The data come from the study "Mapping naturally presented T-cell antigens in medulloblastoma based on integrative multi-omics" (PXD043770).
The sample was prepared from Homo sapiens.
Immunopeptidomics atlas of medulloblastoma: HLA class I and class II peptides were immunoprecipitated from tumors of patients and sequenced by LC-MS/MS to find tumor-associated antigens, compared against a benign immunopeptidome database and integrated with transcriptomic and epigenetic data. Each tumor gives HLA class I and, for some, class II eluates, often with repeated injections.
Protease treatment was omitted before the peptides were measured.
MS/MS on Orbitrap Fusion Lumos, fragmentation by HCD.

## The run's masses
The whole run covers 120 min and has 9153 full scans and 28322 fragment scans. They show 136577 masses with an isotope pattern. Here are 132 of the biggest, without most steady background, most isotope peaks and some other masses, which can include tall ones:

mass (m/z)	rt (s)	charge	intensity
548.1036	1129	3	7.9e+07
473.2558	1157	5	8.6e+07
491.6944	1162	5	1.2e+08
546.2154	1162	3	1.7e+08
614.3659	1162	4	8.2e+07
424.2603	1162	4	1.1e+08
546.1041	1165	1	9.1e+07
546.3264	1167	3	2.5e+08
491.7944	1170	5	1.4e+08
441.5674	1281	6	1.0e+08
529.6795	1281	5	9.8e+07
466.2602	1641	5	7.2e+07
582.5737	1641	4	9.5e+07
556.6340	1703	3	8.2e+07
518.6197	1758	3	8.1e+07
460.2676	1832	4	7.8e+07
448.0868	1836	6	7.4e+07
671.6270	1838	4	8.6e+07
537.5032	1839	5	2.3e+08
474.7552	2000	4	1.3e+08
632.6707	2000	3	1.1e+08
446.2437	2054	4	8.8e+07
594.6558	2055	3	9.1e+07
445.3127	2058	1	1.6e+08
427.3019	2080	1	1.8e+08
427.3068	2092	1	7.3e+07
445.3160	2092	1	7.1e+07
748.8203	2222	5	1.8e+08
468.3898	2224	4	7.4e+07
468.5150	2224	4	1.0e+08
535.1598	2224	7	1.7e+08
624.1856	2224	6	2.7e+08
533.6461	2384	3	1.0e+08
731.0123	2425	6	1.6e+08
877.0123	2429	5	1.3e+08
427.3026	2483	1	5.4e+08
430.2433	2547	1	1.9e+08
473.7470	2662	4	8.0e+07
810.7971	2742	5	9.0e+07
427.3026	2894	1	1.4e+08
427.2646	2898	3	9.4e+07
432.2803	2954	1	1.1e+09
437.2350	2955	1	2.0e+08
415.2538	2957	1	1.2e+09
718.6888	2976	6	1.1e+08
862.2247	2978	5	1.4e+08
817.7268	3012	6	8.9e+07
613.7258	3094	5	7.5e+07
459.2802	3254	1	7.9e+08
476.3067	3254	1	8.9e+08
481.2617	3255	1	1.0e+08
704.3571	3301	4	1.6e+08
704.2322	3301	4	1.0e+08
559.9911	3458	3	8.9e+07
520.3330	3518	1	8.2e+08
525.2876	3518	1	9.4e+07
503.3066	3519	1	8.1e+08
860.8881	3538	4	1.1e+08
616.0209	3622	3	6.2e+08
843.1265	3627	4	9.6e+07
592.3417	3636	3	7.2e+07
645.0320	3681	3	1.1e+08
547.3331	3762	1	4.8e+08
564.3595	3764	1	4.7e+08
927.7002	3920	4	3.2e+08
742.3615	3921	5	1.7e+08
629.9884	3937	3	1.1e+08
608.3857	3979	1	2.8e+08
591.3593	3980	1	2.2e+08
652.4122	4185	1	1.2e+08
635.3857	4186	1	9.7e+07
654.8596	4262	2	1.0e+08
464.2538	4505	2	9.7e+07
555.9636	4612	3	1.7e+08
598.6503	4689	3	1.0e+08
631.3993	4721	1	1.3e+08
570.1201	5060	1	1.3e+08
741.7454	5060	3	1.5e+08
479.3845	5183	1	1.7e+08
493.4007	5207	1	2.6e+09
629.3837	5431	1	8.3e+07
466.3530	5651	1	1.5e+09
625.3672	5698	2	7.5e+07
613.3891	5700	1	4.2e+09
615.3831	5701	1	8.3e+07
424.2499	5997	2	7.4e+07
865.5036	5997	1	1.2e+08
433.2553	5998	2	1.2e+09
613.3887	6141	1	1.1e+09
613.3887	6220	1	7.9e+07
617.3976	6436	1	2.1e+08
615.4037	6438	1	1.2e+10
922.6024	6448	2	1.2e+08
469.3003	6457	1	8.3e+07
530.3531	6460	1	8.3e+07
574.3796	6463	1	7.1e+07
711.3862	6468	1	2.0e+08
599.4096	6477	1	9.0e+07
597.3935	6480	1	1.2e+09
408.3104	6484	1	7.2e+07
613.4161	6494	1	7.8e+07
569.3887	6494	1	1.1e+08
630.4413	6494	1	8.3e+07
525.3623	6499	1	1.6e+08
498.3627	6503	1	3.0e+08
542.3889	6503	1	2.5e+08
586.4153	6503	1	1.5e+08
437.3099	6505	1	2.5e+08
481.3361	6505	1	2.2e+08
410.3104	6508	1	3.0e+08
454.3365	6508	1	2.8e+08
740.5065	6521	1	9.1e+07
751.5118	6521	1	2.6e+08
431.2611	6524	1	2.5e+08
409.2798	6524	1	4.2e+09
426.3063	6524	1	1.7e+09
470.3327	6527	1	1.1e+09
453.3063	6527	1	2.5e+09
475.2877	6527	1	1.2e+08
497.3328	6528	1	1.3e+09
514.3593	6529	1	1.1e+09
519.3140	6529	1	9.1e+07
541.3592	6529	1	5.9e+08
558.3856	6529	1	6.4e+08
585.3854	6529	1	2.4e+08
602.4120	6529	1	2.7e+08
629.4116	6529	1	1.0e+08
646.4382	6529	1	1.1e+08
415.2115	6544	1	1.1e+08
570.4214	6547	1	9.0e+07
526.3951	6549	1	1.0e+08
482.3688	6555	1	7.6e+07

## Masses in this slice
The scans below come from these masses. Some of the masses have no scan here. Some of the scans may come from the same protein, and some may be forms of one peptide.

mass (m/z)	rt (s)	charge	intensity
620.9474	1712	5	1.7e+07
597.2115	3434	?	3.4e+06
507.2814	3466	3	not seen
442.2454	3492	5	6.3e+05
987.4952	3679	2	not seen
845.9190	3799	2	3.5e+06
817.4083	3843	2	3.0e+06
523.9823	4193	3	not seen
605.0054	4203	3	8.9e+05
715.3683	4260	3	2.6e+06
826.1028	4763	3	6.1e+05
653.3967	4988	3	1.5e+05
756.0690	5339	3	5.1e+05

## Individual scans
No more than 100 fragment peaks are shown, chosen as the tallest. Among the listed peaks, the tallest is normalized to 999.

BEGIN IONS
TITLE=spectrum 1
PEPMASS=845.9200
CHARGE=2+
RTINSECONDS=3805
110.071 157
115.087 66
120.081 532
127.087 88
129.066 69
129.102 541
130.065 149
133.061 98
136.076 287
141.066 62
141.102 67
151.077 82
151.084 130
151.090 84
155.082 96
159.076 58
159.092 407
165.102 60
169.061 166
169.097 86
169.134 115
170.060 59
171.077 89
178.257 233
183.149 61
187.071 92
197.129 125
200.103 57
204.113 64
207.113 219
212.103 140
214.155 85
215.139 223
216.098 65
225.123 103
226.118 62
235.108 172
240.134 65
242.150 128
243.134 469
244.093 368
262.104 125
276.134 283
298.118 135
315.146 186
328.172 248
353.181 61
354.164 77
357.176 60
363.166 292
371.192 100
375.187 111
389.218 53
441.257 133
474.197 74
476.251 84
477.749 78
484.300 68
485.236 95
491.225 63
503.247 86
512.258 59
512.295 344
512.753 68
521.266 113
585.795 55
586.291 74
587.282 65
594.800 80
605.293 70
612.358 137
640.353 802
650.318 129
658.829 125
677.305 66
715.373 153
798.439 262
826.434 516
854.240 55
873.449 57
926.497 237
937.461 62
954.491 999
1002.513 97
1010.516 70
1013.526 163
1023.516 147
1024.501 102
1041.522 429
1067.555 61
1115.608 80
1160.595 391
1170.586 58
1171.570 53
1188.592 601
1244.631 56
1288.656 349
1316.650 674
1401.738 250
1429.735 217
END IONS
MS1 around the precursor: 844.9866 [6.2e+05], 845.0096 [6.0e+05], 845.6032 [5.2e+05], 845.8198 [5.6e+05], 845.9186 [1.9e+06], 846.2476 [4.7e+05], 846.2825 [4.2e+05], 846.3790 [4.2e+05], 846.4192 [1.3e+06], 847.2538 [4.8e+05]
Peptide call: GNRIAQWQSFQLEGG
Match probability: 99%
Interpreted peaks:
* 120.081 = immonium F
* 133.061 = y2
* 159.076 = EG-CO internal
* 159.092 = immonium W
* 169.061 = EG-H2O internal
* 187.071 = EG internal
* 200.103 = AQ internal
* 207.113 = SF-CO internal
* 214.155 = QL-CO internal
* 215.139 = LE-CO internal
* 216.098 = QS internal
* 225.123 = LE-H2O internal
* 235.108 = SF internal
* 242.150 = QL internal
* 243.134 = LE internal
* 244.093 = y3-H2O
* 262.104 = y3
* 276.134 = FQ internal
* 315.146 = QW internal
* 328.172 = b3
* 353.181 = QLE-H2O internal
* 357.176 = y4-H2O
* 363.166 = QSF internal
* 371.192 = QLE internal
* 375.187 = y4
* 389.218 = FQL internal
* 441.257 = b4
* 476.251 = SFQL internal
* 477.749 = b8 2+
* 484.300 = a5
* 485.236 = y5-H2O
* 491.225 = QSFQ internal
* 503.247 = y5
* 512.258 = b9-H2O 2+
* 512.295 = b5
* 512.753 = b9-NH3 2+
* 521.266 = b9 2+
* 585.795 = b10-H2O 2+
* 586.291 = b10-NH3 2+
* 594.800 = b10 2+
* 612.358 = a6
* 640.353 = b6
* 650.318 = y6
* 658.829 = b11 2+
* 715.373 = b12 2+
* 798.439 = a7
* 826.434 = b7
* 926.497 = a8
* 937.461 = b8-NH3
* 954.491 = b8
* 1013.526 = a9
* 1023.516 = b9-H2O
* 1024.501 = b9-NH3
* 1041.522 = b9
* 1160.595 = a10
* 1170.586 = b10-H2O
* 1171.570 = b10-NH3
* 1188.592 = b10
* 1288.656 = a11
* 1316.650 = b11
* 1401.738 = a12
* 1429.735 = b12

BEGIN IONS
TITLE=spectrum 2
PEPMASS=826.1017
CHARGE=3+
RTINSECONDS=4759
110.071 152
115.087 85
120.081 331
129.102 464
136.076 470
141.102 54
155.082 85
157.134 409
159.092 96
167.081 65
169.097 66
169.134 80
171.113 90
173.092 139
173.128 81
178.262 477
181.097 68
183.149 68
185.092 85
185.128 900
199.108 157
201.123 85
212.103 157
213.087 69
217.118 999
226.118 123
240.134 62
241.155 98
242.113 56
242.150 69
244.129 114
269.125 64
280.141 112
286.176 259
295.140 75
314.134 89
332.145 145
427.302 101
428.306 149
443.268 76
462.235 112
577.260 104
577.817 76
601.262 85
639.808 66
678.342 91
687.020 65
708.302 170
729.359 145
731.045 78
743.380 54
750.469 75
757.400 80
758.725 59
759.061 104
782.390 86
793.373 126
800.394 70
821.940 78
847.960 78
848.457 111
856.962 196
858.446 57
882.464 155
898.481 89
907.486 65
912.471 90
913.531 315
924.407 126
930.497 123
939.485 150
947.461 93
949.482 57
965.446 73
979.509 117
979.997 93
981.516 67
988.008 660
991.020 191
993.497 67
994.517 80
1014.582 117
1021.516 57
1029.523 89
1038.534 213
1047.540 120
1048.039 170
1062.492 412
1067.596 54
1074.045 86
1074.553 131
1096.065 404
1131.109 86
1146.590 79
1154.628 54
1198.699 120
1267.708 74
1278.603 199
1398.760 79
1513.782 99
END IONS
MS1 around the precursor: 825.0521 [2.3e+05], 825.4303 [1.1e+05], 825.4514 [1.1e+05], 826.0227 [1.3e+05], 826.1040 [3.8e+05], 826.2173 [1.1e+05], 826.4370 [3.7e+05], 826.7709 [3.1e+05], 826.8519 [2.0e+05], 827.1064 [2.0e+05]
Peptide call: IATPNGVLRIYPGSLMDKAFDPT
Match probability: 90%
Interpreted peaks:
* 120.081 = immonium F
* 136.076 = immonium Y
* 157.134 = a2
* 185.128 = b2
* 199.108 = y2-H2O
* 217.118 = y2
* 242.113 = PGS internal
* 269.125 = PNG internal
* 286.176 = b3
* 314.134 = y3-H2O
* 332.145 = y3
* 462.235 = DKAF internal
* 601.262 = PGSLMD internal
* 639.808 = y12 2+
* 678.342 = y6
* 731.045 = y20 3+
* 793.373 = y7
* 912.471 = y16 2+
* 924.407 = y8
* 981.516 = y18-H2O 2+
* 1038.534 = y19-H2O 2+
* 1047.540 = y19 2+
* 1048.039 = y19 2+ isotope
* 1096.065 = y20 2+
* 1146.590 = y21 2+
* 1198.699 = b11
* 1278.603 = y12

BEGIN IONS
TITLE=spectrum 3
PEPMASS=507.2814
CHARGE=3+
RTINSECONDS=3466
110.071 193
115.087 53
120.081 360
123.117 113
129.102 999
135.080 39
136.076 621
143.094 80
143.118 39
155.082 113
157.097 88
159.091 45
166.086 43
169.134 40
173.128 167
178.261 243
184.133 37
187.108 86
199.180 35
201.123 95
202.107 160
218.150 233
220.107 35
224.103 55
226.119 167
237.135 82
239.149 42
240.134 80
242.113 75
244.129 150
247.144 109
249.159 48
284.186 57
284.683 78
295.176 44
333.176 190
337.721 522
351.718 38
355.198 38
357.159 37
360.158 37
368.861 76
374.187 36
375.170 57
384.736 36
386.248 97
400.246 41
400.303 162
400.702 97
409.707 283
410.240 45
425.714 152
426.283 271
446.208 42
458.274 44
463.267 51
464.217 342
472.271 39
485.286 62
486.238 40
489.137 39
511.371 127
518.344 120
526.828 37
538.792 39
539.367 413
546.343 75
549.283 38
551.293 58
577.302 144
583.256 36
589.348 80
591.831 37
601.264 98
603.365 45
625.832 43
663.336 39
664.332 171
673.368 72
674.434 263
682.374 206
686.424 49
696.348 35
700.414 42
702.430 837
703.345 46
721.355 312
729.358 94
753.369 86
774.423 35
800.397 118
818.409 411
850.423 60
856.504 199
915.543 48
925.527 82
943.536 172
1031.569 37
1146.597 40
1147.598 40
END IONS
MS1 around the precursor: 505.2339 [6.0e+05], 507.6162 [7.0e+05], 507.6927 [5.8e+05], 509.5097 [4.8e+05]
Peptide call: GVLRIYPGSLMDKA
Match probability: 99%
Interpreted peaks:
* 129.102 = a2
* 136.076 = immonium Y
* 155.082 = PG internal
* 157.097 = b2
* 201.123 = y2-NH3
* 218.150 = y2
* 224.103 = PGS-H2O internal
* 242.113 = PGS internal
* 244.129 = DK internal
* 333.176 = y3
* 351.718 = b6 2+
* 355.198 = PGSL internal
* 360.158 = LMD internal
* 375.170 = MDK internal
* 400.246 = b7 2+
* 400.702 = y8-H2O 2+
* 409.707 = y8 2+
* 426.283 = b4
* 446.208 = y4-H2O
* 463.267 = b9-H2O 2+
* 464.217 = y4
* 472.271 = b9 2+
* 486.238 = PGSLM internal
* 511.371 = a5
* 539.367 = b5
* 546.343 = LRIY internal
* 577.302 = y5
* 601.264 = PGSLMD internal
* 625.832 = y11 2+
* 664.332 = y6
* 673.368 = y12-H2O 2+
* 674.434 = a6
* 682.374 = y12 2+
* 702.430 = b6
* 703.345 = y7-H2O
* 721.355 = y7
* 800.397 = y8-H2O
* 818.409 = y8
* 856.504 = b8
* 915.543 = a9
* 925.527 = b9-H2O
* 943.536 = b9

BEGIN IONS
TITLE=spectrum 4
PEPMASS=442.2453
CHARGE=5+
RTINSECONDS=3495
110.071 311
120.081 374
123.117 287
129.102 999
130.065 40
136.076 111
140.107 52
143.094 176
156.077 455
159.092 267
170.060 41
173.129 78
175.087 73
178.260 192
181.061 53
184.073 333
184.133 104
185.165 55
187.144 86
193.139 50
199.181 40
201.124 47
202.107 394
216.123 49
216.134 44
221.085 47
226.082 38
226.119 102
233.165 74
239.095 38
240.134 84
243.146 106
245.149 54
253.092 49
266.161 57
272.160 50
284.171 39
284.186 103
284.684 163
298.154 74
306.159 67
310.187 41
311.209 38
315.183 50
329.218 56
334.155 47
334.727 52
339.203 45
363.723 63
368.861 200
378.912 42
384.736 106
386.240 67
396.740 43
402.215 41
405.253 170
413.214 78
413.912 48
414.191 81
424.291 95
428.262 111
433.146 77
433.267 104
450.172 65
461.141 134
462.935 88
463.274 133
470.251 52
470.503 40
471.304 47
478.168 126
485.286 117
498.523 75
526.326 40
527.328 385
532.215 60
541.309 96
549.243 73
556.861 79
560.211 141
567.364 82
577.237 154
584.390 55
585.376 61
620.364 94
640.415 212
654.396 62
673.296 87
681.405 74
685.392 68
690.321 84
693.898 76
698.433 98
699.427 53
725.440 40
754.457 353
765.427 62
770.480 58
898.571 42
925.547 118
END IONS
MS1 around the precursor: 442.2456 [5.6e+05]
Peptide call: ENDHVLLFWKSLALKEKH
Match probability: 99%
Interpreted peaks:
* 110.071 = immonium H
* 120.081 = immonium F
* 156.077 = y1
* 159.092 = immonium W
* 226.082 = b2-H2O
* 266.161 = y2-H2O
* 272.160 = SLA internal
* 284.171 = y2
* 311.209 = KSL-H2O internal
* 329.218 = KSL internal
* 386.240 = KEK internal
* 402.215 = WKS internal
* 413.214 = y3
* 413.912 = y10 3+
* 462.935 = y11 3+
* 463.274 = y8 2+
* 478.168 = b4-H2O
* 527.328 = y9 2+
* 541.309 = y4
* 577.237 = b5-H2O
* 620.364 = y10 2+
* 654.396 = y5
* 685.392 = y11-NH3 2+
* 690.321 = b6-H2O
* 693.898 = y11 2+
* 925.547 = y8

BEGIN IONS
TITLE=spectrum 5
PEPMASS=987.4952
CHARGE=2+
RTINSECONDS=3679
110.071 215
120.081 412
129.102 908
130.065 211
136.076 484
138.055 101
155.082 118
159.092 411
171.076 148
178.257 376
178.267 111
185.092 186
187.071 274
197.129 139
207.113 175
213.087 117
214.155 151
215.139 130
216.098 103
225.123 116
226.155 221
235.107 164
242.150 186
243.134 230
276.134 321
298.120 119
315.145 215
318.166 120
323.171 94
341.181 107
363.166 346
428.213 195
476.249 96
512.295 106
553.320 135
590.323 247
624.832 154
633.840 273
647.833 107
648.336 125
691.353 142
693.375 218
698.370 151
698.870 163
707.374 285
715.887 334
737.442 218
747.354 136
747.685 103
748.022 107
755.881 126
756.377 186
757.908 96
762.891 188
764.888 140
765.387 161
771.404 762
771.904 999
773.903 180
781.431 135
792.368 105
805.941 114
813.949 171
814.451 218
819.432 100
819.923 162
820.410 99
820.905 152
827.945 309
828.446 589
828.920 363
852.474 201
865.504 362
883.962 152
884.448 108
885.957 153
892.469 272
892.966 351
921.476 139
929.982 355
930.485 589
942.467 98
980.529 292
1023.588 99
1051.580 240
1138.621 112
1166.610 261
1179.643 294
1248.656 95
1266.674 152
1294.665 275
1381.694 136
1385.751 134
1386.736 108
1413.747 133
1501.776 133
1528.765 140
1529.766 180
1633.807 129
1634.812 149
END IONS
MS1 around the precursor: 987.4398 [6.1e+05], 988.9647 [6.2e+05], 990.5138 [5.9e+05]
Peptide call: DPKGNRIAQWQSFQLEG
Match probability: 99%
Interpreted peaks:
* 120.081 = immonium F
* 159.092 = immonium W
* 185.092 = a2
* 187.071 = y2-H2O
* 213.087 = b2
* 318.166 = y3
* 323.171 = b3-H2O
* 341.181 = b3
* 363.166 = QSF internal
* 428.213 = y4-H2O
* 476.249 = SFQL internal
* 553.320 = PKGNR internal
* 647.833 = b11 2+
* 648.336 = b11 2+ isotope
* 691.353 = b12 2+
* 755.881 = b13-H2O 2+
* 756.377 = b13-NH3 2+
* 764.888 = b13 2+
* 765.387 = b13 2+ isotope
* 781.431 = b7
* 820.410 = b14-NH3 2+
* 820.905 = b14-NH3 2+ isotope
* 828.920 = b14 2+
* 852.474 = b8
* 921.476 = y16-NH3 2+
* 929.982 = y16 2+
* 930.485 = y16 2+ isotope
* 980.529 = b9
* 1166.610 = b10
* 1266.674 = a11
* 1294.665 = b11
* 1381.694 = b12
* 1528.765 = b13
* 1529.766 = b13 isotope
* 1633.807 = y14
* 1634.812 = y14 isotope

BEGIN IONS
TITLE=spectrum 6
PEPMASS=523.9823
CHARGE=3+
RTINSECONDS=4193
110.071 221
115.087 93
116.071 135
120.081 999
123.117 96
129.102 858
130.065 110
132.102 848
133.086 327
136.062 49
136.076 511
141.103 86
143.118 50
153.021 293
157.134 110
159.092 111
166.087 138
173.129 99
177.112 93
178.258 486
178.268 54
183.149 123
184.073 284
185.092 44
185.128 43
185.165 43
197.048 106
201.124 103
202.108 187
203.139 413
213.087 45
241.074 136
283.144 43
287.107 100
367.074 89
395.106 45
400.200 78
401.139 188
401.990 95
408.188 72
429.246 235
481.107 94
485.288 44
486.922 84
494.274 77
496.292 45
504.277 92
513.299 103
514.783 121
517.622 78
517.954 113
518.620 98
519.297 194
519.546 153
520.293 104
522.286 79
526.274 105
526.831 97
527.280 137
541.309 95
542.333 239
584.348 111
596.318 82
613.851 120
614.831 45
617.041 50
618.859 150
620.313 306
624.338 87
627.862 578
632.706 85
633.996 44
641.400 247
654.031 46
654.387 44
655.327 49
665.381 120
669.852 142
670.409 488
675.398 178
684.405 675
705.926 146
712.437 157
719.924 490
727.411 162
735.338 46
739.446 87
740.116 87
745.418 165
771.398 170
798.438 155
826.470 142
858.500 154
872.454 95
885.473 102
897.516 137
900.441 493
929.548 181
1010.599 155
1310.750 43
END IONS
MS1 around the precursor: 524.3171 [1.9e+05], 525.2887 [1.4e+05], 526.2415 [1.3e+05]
Peptide call: KSNVIVALARDSLAL
Match probability: 99%
Interpreted peaks:
* 132.102 = y1
* 185.128 = y2-H2O
* 203.139 = y2
* 429.246 = b4
* 526.831 = b10 2+
* 542.333 = b5
* 584.348 = b11 2+
* 618.859 = b12-H2O 2+
* 627.862 = b12 2+
* 641.400 = b6
* 675.398 = b13-H2O 2+
* 684.405 = b13 2+
* 712.437 = b7
* 719.924 = b14 2+
* 727.411 = y7-H2O
* 745.418 = y7
* 858.500 = y8
* 929.548 = y9
* 1010.599 = y10-H2O

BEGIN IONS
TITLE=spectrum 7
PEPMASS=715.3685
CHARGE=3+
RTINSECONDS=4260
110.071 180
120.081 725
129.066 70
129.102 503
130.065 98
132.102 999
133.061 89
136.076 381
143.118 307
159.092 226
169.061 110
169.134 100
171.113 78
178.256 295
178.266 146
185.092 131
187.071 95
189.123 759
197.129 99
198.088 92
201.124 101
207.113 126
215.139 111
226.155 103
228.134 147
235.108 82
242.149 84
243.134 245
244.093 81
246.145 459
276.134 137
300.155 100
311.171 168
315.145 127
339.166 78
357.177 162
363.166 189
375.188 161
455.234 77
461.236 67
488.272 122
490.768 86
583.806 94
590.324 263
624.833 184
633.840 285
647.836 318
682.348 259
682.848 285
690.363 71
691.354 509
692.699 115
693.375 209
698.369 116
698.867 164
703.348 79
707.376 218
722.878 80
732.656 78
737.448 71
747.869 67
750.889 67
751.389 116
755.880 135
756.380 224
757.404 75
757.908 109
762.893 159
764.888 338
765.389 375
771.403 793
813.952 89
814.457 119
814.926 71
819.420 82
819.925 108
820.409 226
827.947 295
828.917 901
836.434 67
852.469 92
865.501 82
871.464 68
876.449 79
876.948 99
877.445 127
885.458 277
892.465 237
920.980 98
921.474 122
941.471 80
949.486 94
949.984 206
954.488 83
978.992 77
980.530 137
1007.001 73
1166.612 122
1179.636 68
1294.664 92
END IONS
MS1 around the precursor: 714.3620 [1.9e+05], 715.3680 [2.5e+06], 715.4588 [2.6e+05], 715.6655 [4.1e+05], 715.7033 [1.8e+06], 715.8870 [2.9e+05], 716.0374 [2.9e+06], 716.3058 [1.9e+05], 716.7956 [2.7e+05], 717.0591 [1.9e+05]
Compared with scan 5, this peptide measures about 170.11 Da heavier. Recurring here: scan 5's b8, b9, b10, b11, b11 2+, b12 2+, b13 2+ and b14 2+. Moved by the same mass: that scan's y3 to 488.272 (y5 here).
Peptide call: DPKGNRIAQWQSFQLEGGL
Match probability: 99%
Interpreted peaks:
* 120.081 = immonium F
* 132.102 = y1
* 159.092 = immonium W
* 169.061 = EG-H2O internal
* 171.113 = y2-H2O
* 185.092 = a2
* 187.071 = EG internal
* 189.123 = y2
* 207.113 = SF-CO internal
* 215.139 = LE-CO internal
* 226.155 = PK internal
* 228.134 = y3-H2O
* 235.108 = SF internal
* 242.149 = QL internal
* 243.134 = LE internal
* 244.093 = EGG internal
* 246.145 = y3
* 276.134 = FQ internal
* 300.155 = LEG internal
* 315.145 = QW internal
* 357.177 = y4-H2O
* 363.166 = QSF internal
* 375.188 = y4
* 488.272 = y5
* 490.768 = b9 2+
* 583.806 = b10 2+
* 647.836 = b11 2+
* 682.348 = b12-H2O 2+
* 682.848 = b12-H2O 2+ isotope
* 691.354 = b12 2+
* 755.880 = b13-H2O 2+
* 756.380 = b13-NH3 2+
* 764.888 = b13 2+
* 765.389 = b13 2+ isotope
* 820.409 = b14-NH3 2+
* 828.917 = b14 2+
* 852.469 = b8
* 876.449 = b15-H2O 2+
* 876.948 = b15-NH3 2+
* 877.445 = b15-NH3 2+ isotope
* 885.458 = b15 2+
* 941.471 = b16-NH3 2+
* 949.984 = b16 2+
* 980.530 = b9
* 1007.001 = b18 2+
* 1166.612 = b10
* 1294.664 = b11

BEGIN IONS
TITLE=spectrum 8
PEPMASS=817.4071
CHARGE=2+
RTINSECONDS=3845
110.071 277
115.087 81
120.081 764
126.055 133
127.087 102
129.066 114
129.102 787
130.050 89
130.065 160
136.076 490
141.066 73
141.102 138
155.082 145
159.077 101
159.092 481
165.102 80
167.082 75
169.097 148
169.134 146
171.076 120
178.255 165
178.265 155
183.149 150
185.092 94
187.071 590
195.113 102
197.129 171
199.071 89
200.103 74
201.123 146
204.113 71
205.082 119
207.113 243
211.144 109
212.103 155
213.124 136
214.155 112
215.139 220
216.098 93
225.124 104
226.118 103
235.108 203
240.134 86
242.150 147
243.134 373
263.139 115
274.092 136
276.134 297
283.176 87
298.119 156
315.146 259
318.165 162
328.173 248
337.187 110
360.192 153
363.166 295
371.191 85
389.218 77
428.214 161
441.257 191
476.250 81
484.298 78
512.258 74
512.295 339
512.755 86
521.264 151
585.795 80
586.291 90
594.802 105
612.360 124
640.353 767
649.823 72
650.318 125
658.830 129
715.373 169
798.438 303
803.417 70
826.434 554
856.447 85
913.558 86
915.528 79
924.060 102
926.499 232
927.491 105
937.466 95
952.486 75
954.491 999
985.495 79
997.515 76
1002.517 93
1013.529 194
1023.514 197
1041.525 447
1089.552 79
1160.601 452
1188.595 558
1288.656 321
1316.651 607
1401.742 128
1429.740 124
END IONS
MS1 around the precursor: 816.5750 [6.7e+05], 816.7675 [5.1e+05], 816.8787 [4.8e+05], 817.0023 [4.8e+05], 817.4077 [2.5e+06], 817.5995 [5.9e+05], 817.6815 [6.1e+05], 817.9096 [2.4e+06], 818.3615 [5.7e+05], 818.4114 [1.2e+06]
Against scan 1, the neutral mass is about 57.03 Da lighter. Recurring here: that scan's b9, b9 2+, b10, b10 2+, b11, b11 2+, b12 and b12 2+. Moved by the same mass: that scan's y3 to 205.082 (y2 here), y4 to 318.165 (y3 here).
Peptide call: GNRIAQWQSFQLEG
Match probability: 99%
Interpreted peaks:
* 120.081 = immonium F
* 159.092 = immonium W
* 187.071 = y2-H2O
* 200.103 = AQ internal
* 205.082 = y2
* 207.113 = SF-CO internal
* 214.155 = QL-CO internal
* 215.139 = LE-CO internal
* 216.098 = QS internal
* 225.124 = LE-H2O internal
* 235.108 = SF internal
* 242.150 = QL internal
* 243.134 = LE internal
* 276.134 = FQ internal
* 315.146 = QW internal
* 318.165 = y3
* 328.173 = b3
* 363.166 = QSF internal
* 371.191 = QLE internal
* 389.218 = FQL internal
* 428.214 = y4-H2O
* 441.257 = b4
* 476.250 = SFQL internal
* 484.298 = a5
* 512.258 = b9-H2O 2+
* 512.295 = b5
* 512.755 = b9-NH3 2+
* 521.264 = b9 2+
* 585.795 = b10-H2O 2+
* 586.291 = b10-NH3 2+
* 594.802 = b10 2+
* 612.360 = a6
* 640.353 = b6
* 649.823 = b11-H2O 2+
* 650.318 = b11-NH3 2+
* 658.830 = b11 2+
* 715.373 = b12 2+
* 798.438 = a7
* 826.434 = b7
* 926.499 = a8
* 937.466 = b8-NH3
* 954.491 = b8
* 1013.529 = a9
* 1023.514 = b9-H2O
* 1041.525 = b9
* 1160.601 = a10
* 1188.595 = b10
* 1288.656 = a11
* 1316.651 = b11
* 1401.742 = a12
* 1429.740 = b12

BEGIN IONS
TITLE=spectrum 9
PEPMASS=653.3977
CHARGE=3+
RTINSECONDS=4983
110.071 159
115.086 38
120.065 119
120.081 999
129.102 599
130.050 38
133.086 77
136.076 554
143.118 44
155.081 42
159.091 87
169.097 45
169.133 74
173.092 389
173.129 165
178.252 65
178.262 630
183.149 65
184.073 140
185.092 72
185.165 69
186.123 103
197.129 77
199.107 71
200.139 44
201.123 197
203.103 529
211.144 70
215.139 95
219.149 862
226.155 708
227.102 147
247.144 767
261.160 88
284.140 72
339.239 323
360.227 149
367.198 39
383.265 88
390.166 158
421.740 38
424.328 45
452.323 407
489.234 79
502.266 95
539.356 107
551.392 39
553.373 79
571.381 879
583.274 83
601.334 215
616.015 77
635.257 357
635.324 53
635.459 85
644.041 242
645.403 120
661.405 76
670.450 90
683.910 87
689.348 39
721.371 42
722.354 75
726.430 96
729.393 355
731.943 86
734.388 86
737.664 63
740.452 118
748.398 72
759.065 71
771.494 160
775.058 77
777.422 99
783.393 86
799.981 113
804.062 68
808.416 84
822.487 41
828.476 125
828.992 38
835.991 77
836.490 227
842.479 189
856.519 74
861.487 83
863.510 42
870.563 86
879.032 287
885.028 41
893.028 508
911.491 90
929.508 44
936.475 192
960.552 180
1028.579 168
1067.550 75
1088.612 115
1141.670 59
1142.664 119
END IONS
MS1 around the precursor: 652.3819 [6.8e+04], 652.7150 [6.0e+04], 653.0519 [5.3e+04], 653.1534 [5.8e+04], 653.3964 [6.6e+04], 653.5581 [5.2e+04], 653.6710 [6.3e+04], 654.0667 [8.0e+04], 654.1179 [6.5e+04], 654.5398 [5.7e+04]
Peptide call: FVLPKFEVQVTVPKIIT
Match probability: 99%
Interpreted peaks:
* 120.065 = y1
* 120.081 = immonium F
* 215.139 = y2-H2O
* 219.149 = a2
* 247.144 = b2
* 339.239 = LPK internal
* 360.227 = b3
* 452.323 = PKII internal
* 502.266 = PKFE internal
* 553.373 = y5-H2O
* 571.381 = y5
* 601.334 = PKFEV internal
* 670.450 = y6
* 729.393 = PKFEVQ internal
* 771.494 = y7
* 799.981 = y14 2+
* 856.519 = y15 2+
* 861.487 = b7
* 863.510 = b15 2+
* 870.563 = y8
* 960.552 = b8
* 1088.612 = b9

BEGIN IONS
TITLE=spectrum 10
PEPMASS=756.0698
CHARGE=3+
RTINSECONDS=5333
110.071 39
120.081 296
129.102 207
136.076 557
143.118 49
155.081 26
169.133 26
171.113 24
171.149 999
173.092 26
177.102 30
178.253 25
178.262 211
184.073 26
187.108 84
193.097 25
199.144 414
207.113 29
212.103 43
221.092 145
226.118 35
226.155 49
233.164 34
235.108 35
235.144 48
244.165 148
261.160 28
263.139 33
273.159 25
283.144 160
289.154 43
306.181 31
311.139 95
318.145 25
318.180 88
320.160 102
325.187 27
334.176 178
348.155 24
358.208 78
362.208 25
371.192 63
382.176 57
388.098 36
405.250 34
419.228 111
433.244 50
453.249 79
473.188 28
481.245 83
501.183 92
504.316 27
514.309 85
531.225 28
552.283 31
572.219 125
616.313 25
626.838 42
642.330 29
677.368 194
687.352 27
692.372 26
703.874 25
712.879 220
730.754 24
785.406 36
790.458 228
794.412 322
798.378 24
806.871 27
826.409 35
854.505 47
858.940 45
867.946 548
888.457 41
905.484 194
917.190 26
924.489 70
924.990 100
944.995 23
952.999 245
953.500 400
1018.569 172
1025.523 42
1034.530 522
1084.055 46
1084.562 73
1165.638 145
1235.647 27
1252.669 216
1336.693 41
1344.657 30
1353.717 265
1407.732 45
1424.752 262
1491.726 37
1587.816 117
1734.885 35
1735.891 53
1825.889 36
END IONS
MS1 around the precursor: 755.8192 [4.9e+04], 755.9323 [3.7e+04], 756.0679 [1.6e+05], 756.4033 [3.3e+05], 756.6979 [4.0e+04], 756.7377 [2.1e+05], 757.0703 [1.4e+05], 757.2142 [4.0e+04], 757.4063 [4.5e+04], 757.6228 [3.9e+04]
Peptide call: VVYGIFYATSFLDLYRNPK
Match probability: 99%
Interpreted peaks:
* 120.081 = immonium F
* 129.102 = y1-H2O
* 136.076 = immonium Y
* 143.118 = GI-CO internal
* 155.081 = AT-H2O internal
* 171.113 = GI internal
* 171.149 = a2
* 173.092 = AT internal
* 193.097 = YG-CO internal
* 199.144 = b2
* 207.113 = YA-CO internal
* 212.103 = NP internal
* 221.092 = YG internal
* 226.155 = y2-H2O
* 233.164 = IF-CO internal
* 235.108 = YA internal
* 235.144 = VY-CO internal
* 244.165 = y2
* 261.160 = IF internal
* 263.139 = VY internal
* 283.144 = FY-CO internal
* 311.139 = FY internal
* 318.180 = GIF internal
* 320.160 = VYG internal
* 334.176 = YGI internal
* 358.208 = y3
* 362.208 = b3
* 382.176 = FYA internal
* 419.228 = b4
* 433.244 = VYGI internal
* 453.249 = y7 2+
* 481.245 = YGIF internal
* 514.309 = y4
* 626.838 = y10 2+
* 677.368 = y5
* 703.874 = y12-H2O 2+
* 712.879 = y12 2+
* 785.406 = y13-H2O 2+
* 790.458 = y6
* 794.412 = y13 2+
* 858.940 = y14-H2O 2+
* 867.946 = y14 2+
* 888.457 = y7-NH3
* 905.484 = y7
* 924.489 = y15 2+
* 924.990 = y15 2+ isotope
* 952.999 = y16 2+
* 953.500 = y16 2+ isotope
* 1018.569 = y8
* 1025.523 = y17-H2O 2+
* 1034.530 = y17 2+
* 1084.055 = y18 2+
* 1084.562 = y18 2+ isotope
* 1165.638 = y9
* 1235.647 = y10-NH3
* 1252.669 = y10
* 1336.693 = y11-NH3
* 1353.717 = y11
* 1407.732 = y12-NH3
* 1424.752 = y12
* 1587.816 = y13
* 1734.885 = y14
* 1735.891 = y14 isotope

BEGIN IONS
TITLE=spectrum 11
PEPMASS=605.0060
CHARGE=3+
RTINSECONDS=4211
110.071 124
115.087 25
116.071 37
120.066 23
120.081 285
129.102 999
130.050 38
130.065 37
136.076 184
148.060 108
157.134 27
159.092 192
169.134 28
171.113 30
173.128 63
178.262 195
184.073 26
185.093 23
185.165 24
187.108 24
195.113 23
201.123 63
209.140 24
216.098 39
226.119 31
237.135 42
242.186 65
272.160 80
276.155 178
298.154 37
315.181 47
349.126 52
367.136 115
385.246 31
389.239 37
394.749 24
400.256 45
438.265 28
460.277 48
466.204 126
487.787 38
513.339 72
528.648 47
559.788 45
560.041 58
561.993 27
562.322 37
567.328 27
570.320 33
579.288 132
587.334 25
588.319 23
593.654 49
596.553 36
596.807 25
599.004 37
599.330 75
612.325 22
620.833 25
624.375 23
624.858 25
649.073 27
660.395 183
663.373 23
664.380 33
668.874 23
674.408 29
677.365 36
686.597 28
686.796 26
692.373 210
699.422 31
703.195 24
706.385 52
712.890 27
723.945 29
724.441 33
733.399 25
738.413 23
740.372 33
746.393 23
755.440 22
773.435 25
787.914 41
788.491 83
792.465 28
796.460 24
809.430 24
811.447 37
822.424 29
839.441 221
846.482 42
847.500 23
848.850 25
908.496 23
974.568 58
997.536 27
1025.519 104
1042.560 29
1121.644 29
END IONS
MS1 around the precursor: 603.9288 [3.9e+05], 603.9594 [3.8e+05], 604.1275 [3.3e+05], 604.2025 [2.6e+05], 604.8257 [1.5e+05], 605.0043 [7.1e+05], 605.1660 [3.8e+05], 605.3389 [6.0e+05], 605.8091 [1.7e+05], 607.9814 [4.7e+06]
Peptide call: NDHVLLFWKSLALKE
Match probability: 99%
Interpreted peaks:
* 110.071 = immonium H
* 120.081 = immonium F
* 130.050 = y1-H2O
* 148.060 = y1
* 159.092 = immonium W
* 173.128 = SL-CO internal
* 184.073 = b3 2+
* 201.123 = SL internal
* 209.140 = HV-CO internal
* 237.135 = HV internal
* 242.186 = LK internal
* 272.160 = SLA internal
* 276.155 = y2
* 315.181 = WK internal
* 349.126 = b3-H2O
* 367.136 = b3
* 385.246 = SLAL internal
* 389.239 = y3
* 394.749 = y7 2+
* 400.256 = KSLA internal
* 460.277 = y4
* 466.204 = b4
* 487.787 = y8 2+
* 528.648 = y13 3+
* 579.288 = b5
* 599.004 = p-H2O 3+
* 599.330 = p-NH3 3+
* 620.833 = b10 2+
* 660.395 = y6
* 664.380 = a6
* 674.408 = y11 2+
* 677.365 = b11 2+
* 692.373 = b6
* 712.890 = b12 2+
* 723.945 = y12 2+
* 724.441 = y12 2+ isotope
* 788.491 = y7
* 792.465 = y13 2+
* 811.447 = a7
* 822.424 = b7-NH3
* 839.441 = b7
* 974.568 = y8
* 1025.519 = b8
* 1121.644 = y9

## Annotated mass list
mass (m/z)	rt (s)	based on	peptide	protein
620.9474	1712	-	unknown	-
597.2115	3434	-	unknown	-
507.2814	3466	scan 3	GVLRIYPGSLMDKA	CACHD1
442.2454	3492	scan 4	ENDHVLLFWKSLALKEKH	SORL1
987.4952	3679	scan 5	DPKGNRIAQWQSFQLEG	A2M
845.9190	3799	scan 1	GNRIAQWQSFQLEGG	A2M
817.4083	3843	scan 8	GNRIAQWQSFQLEG	A2M
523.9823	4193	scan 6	KSNVIVALARDSLAL	SORL1
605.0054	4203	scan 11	NDHVLLFWKSLALKE	SORL1
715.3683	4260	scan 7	DPKGNRIAQWQSFQLEGGL	A2M
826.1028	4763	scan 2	IATPNGVLRIYPGSLMDKAFDPT	CACHD1
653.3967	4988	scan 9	FVLPKFEVQVTVPKIIT	A2M
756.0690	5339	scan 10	VVYGIFYATSFLDLYRNPK	SORL1

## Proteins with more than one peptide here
- Scans 1, 5, 7, 8 and 9: 5 peptides of Alpha-2-macroglobulin (A2M, P01023). These scans cover residues 169-187 and 224-240 of its 1474 residues.
- Scans 2 and 3: 2 peptides of VWFA and cache domain-containing protein 1 (CACHD1, Q5VU97). These scans cover residues 733-755 of its 1274 residues.
- Scans 4, 6, 10 and 11: 4 peptides of Sortilin-related receptor (SORL1, Q92673). These scans cover residues 113-127, 1868-1886 and 2035-2052 of its 2214 residues.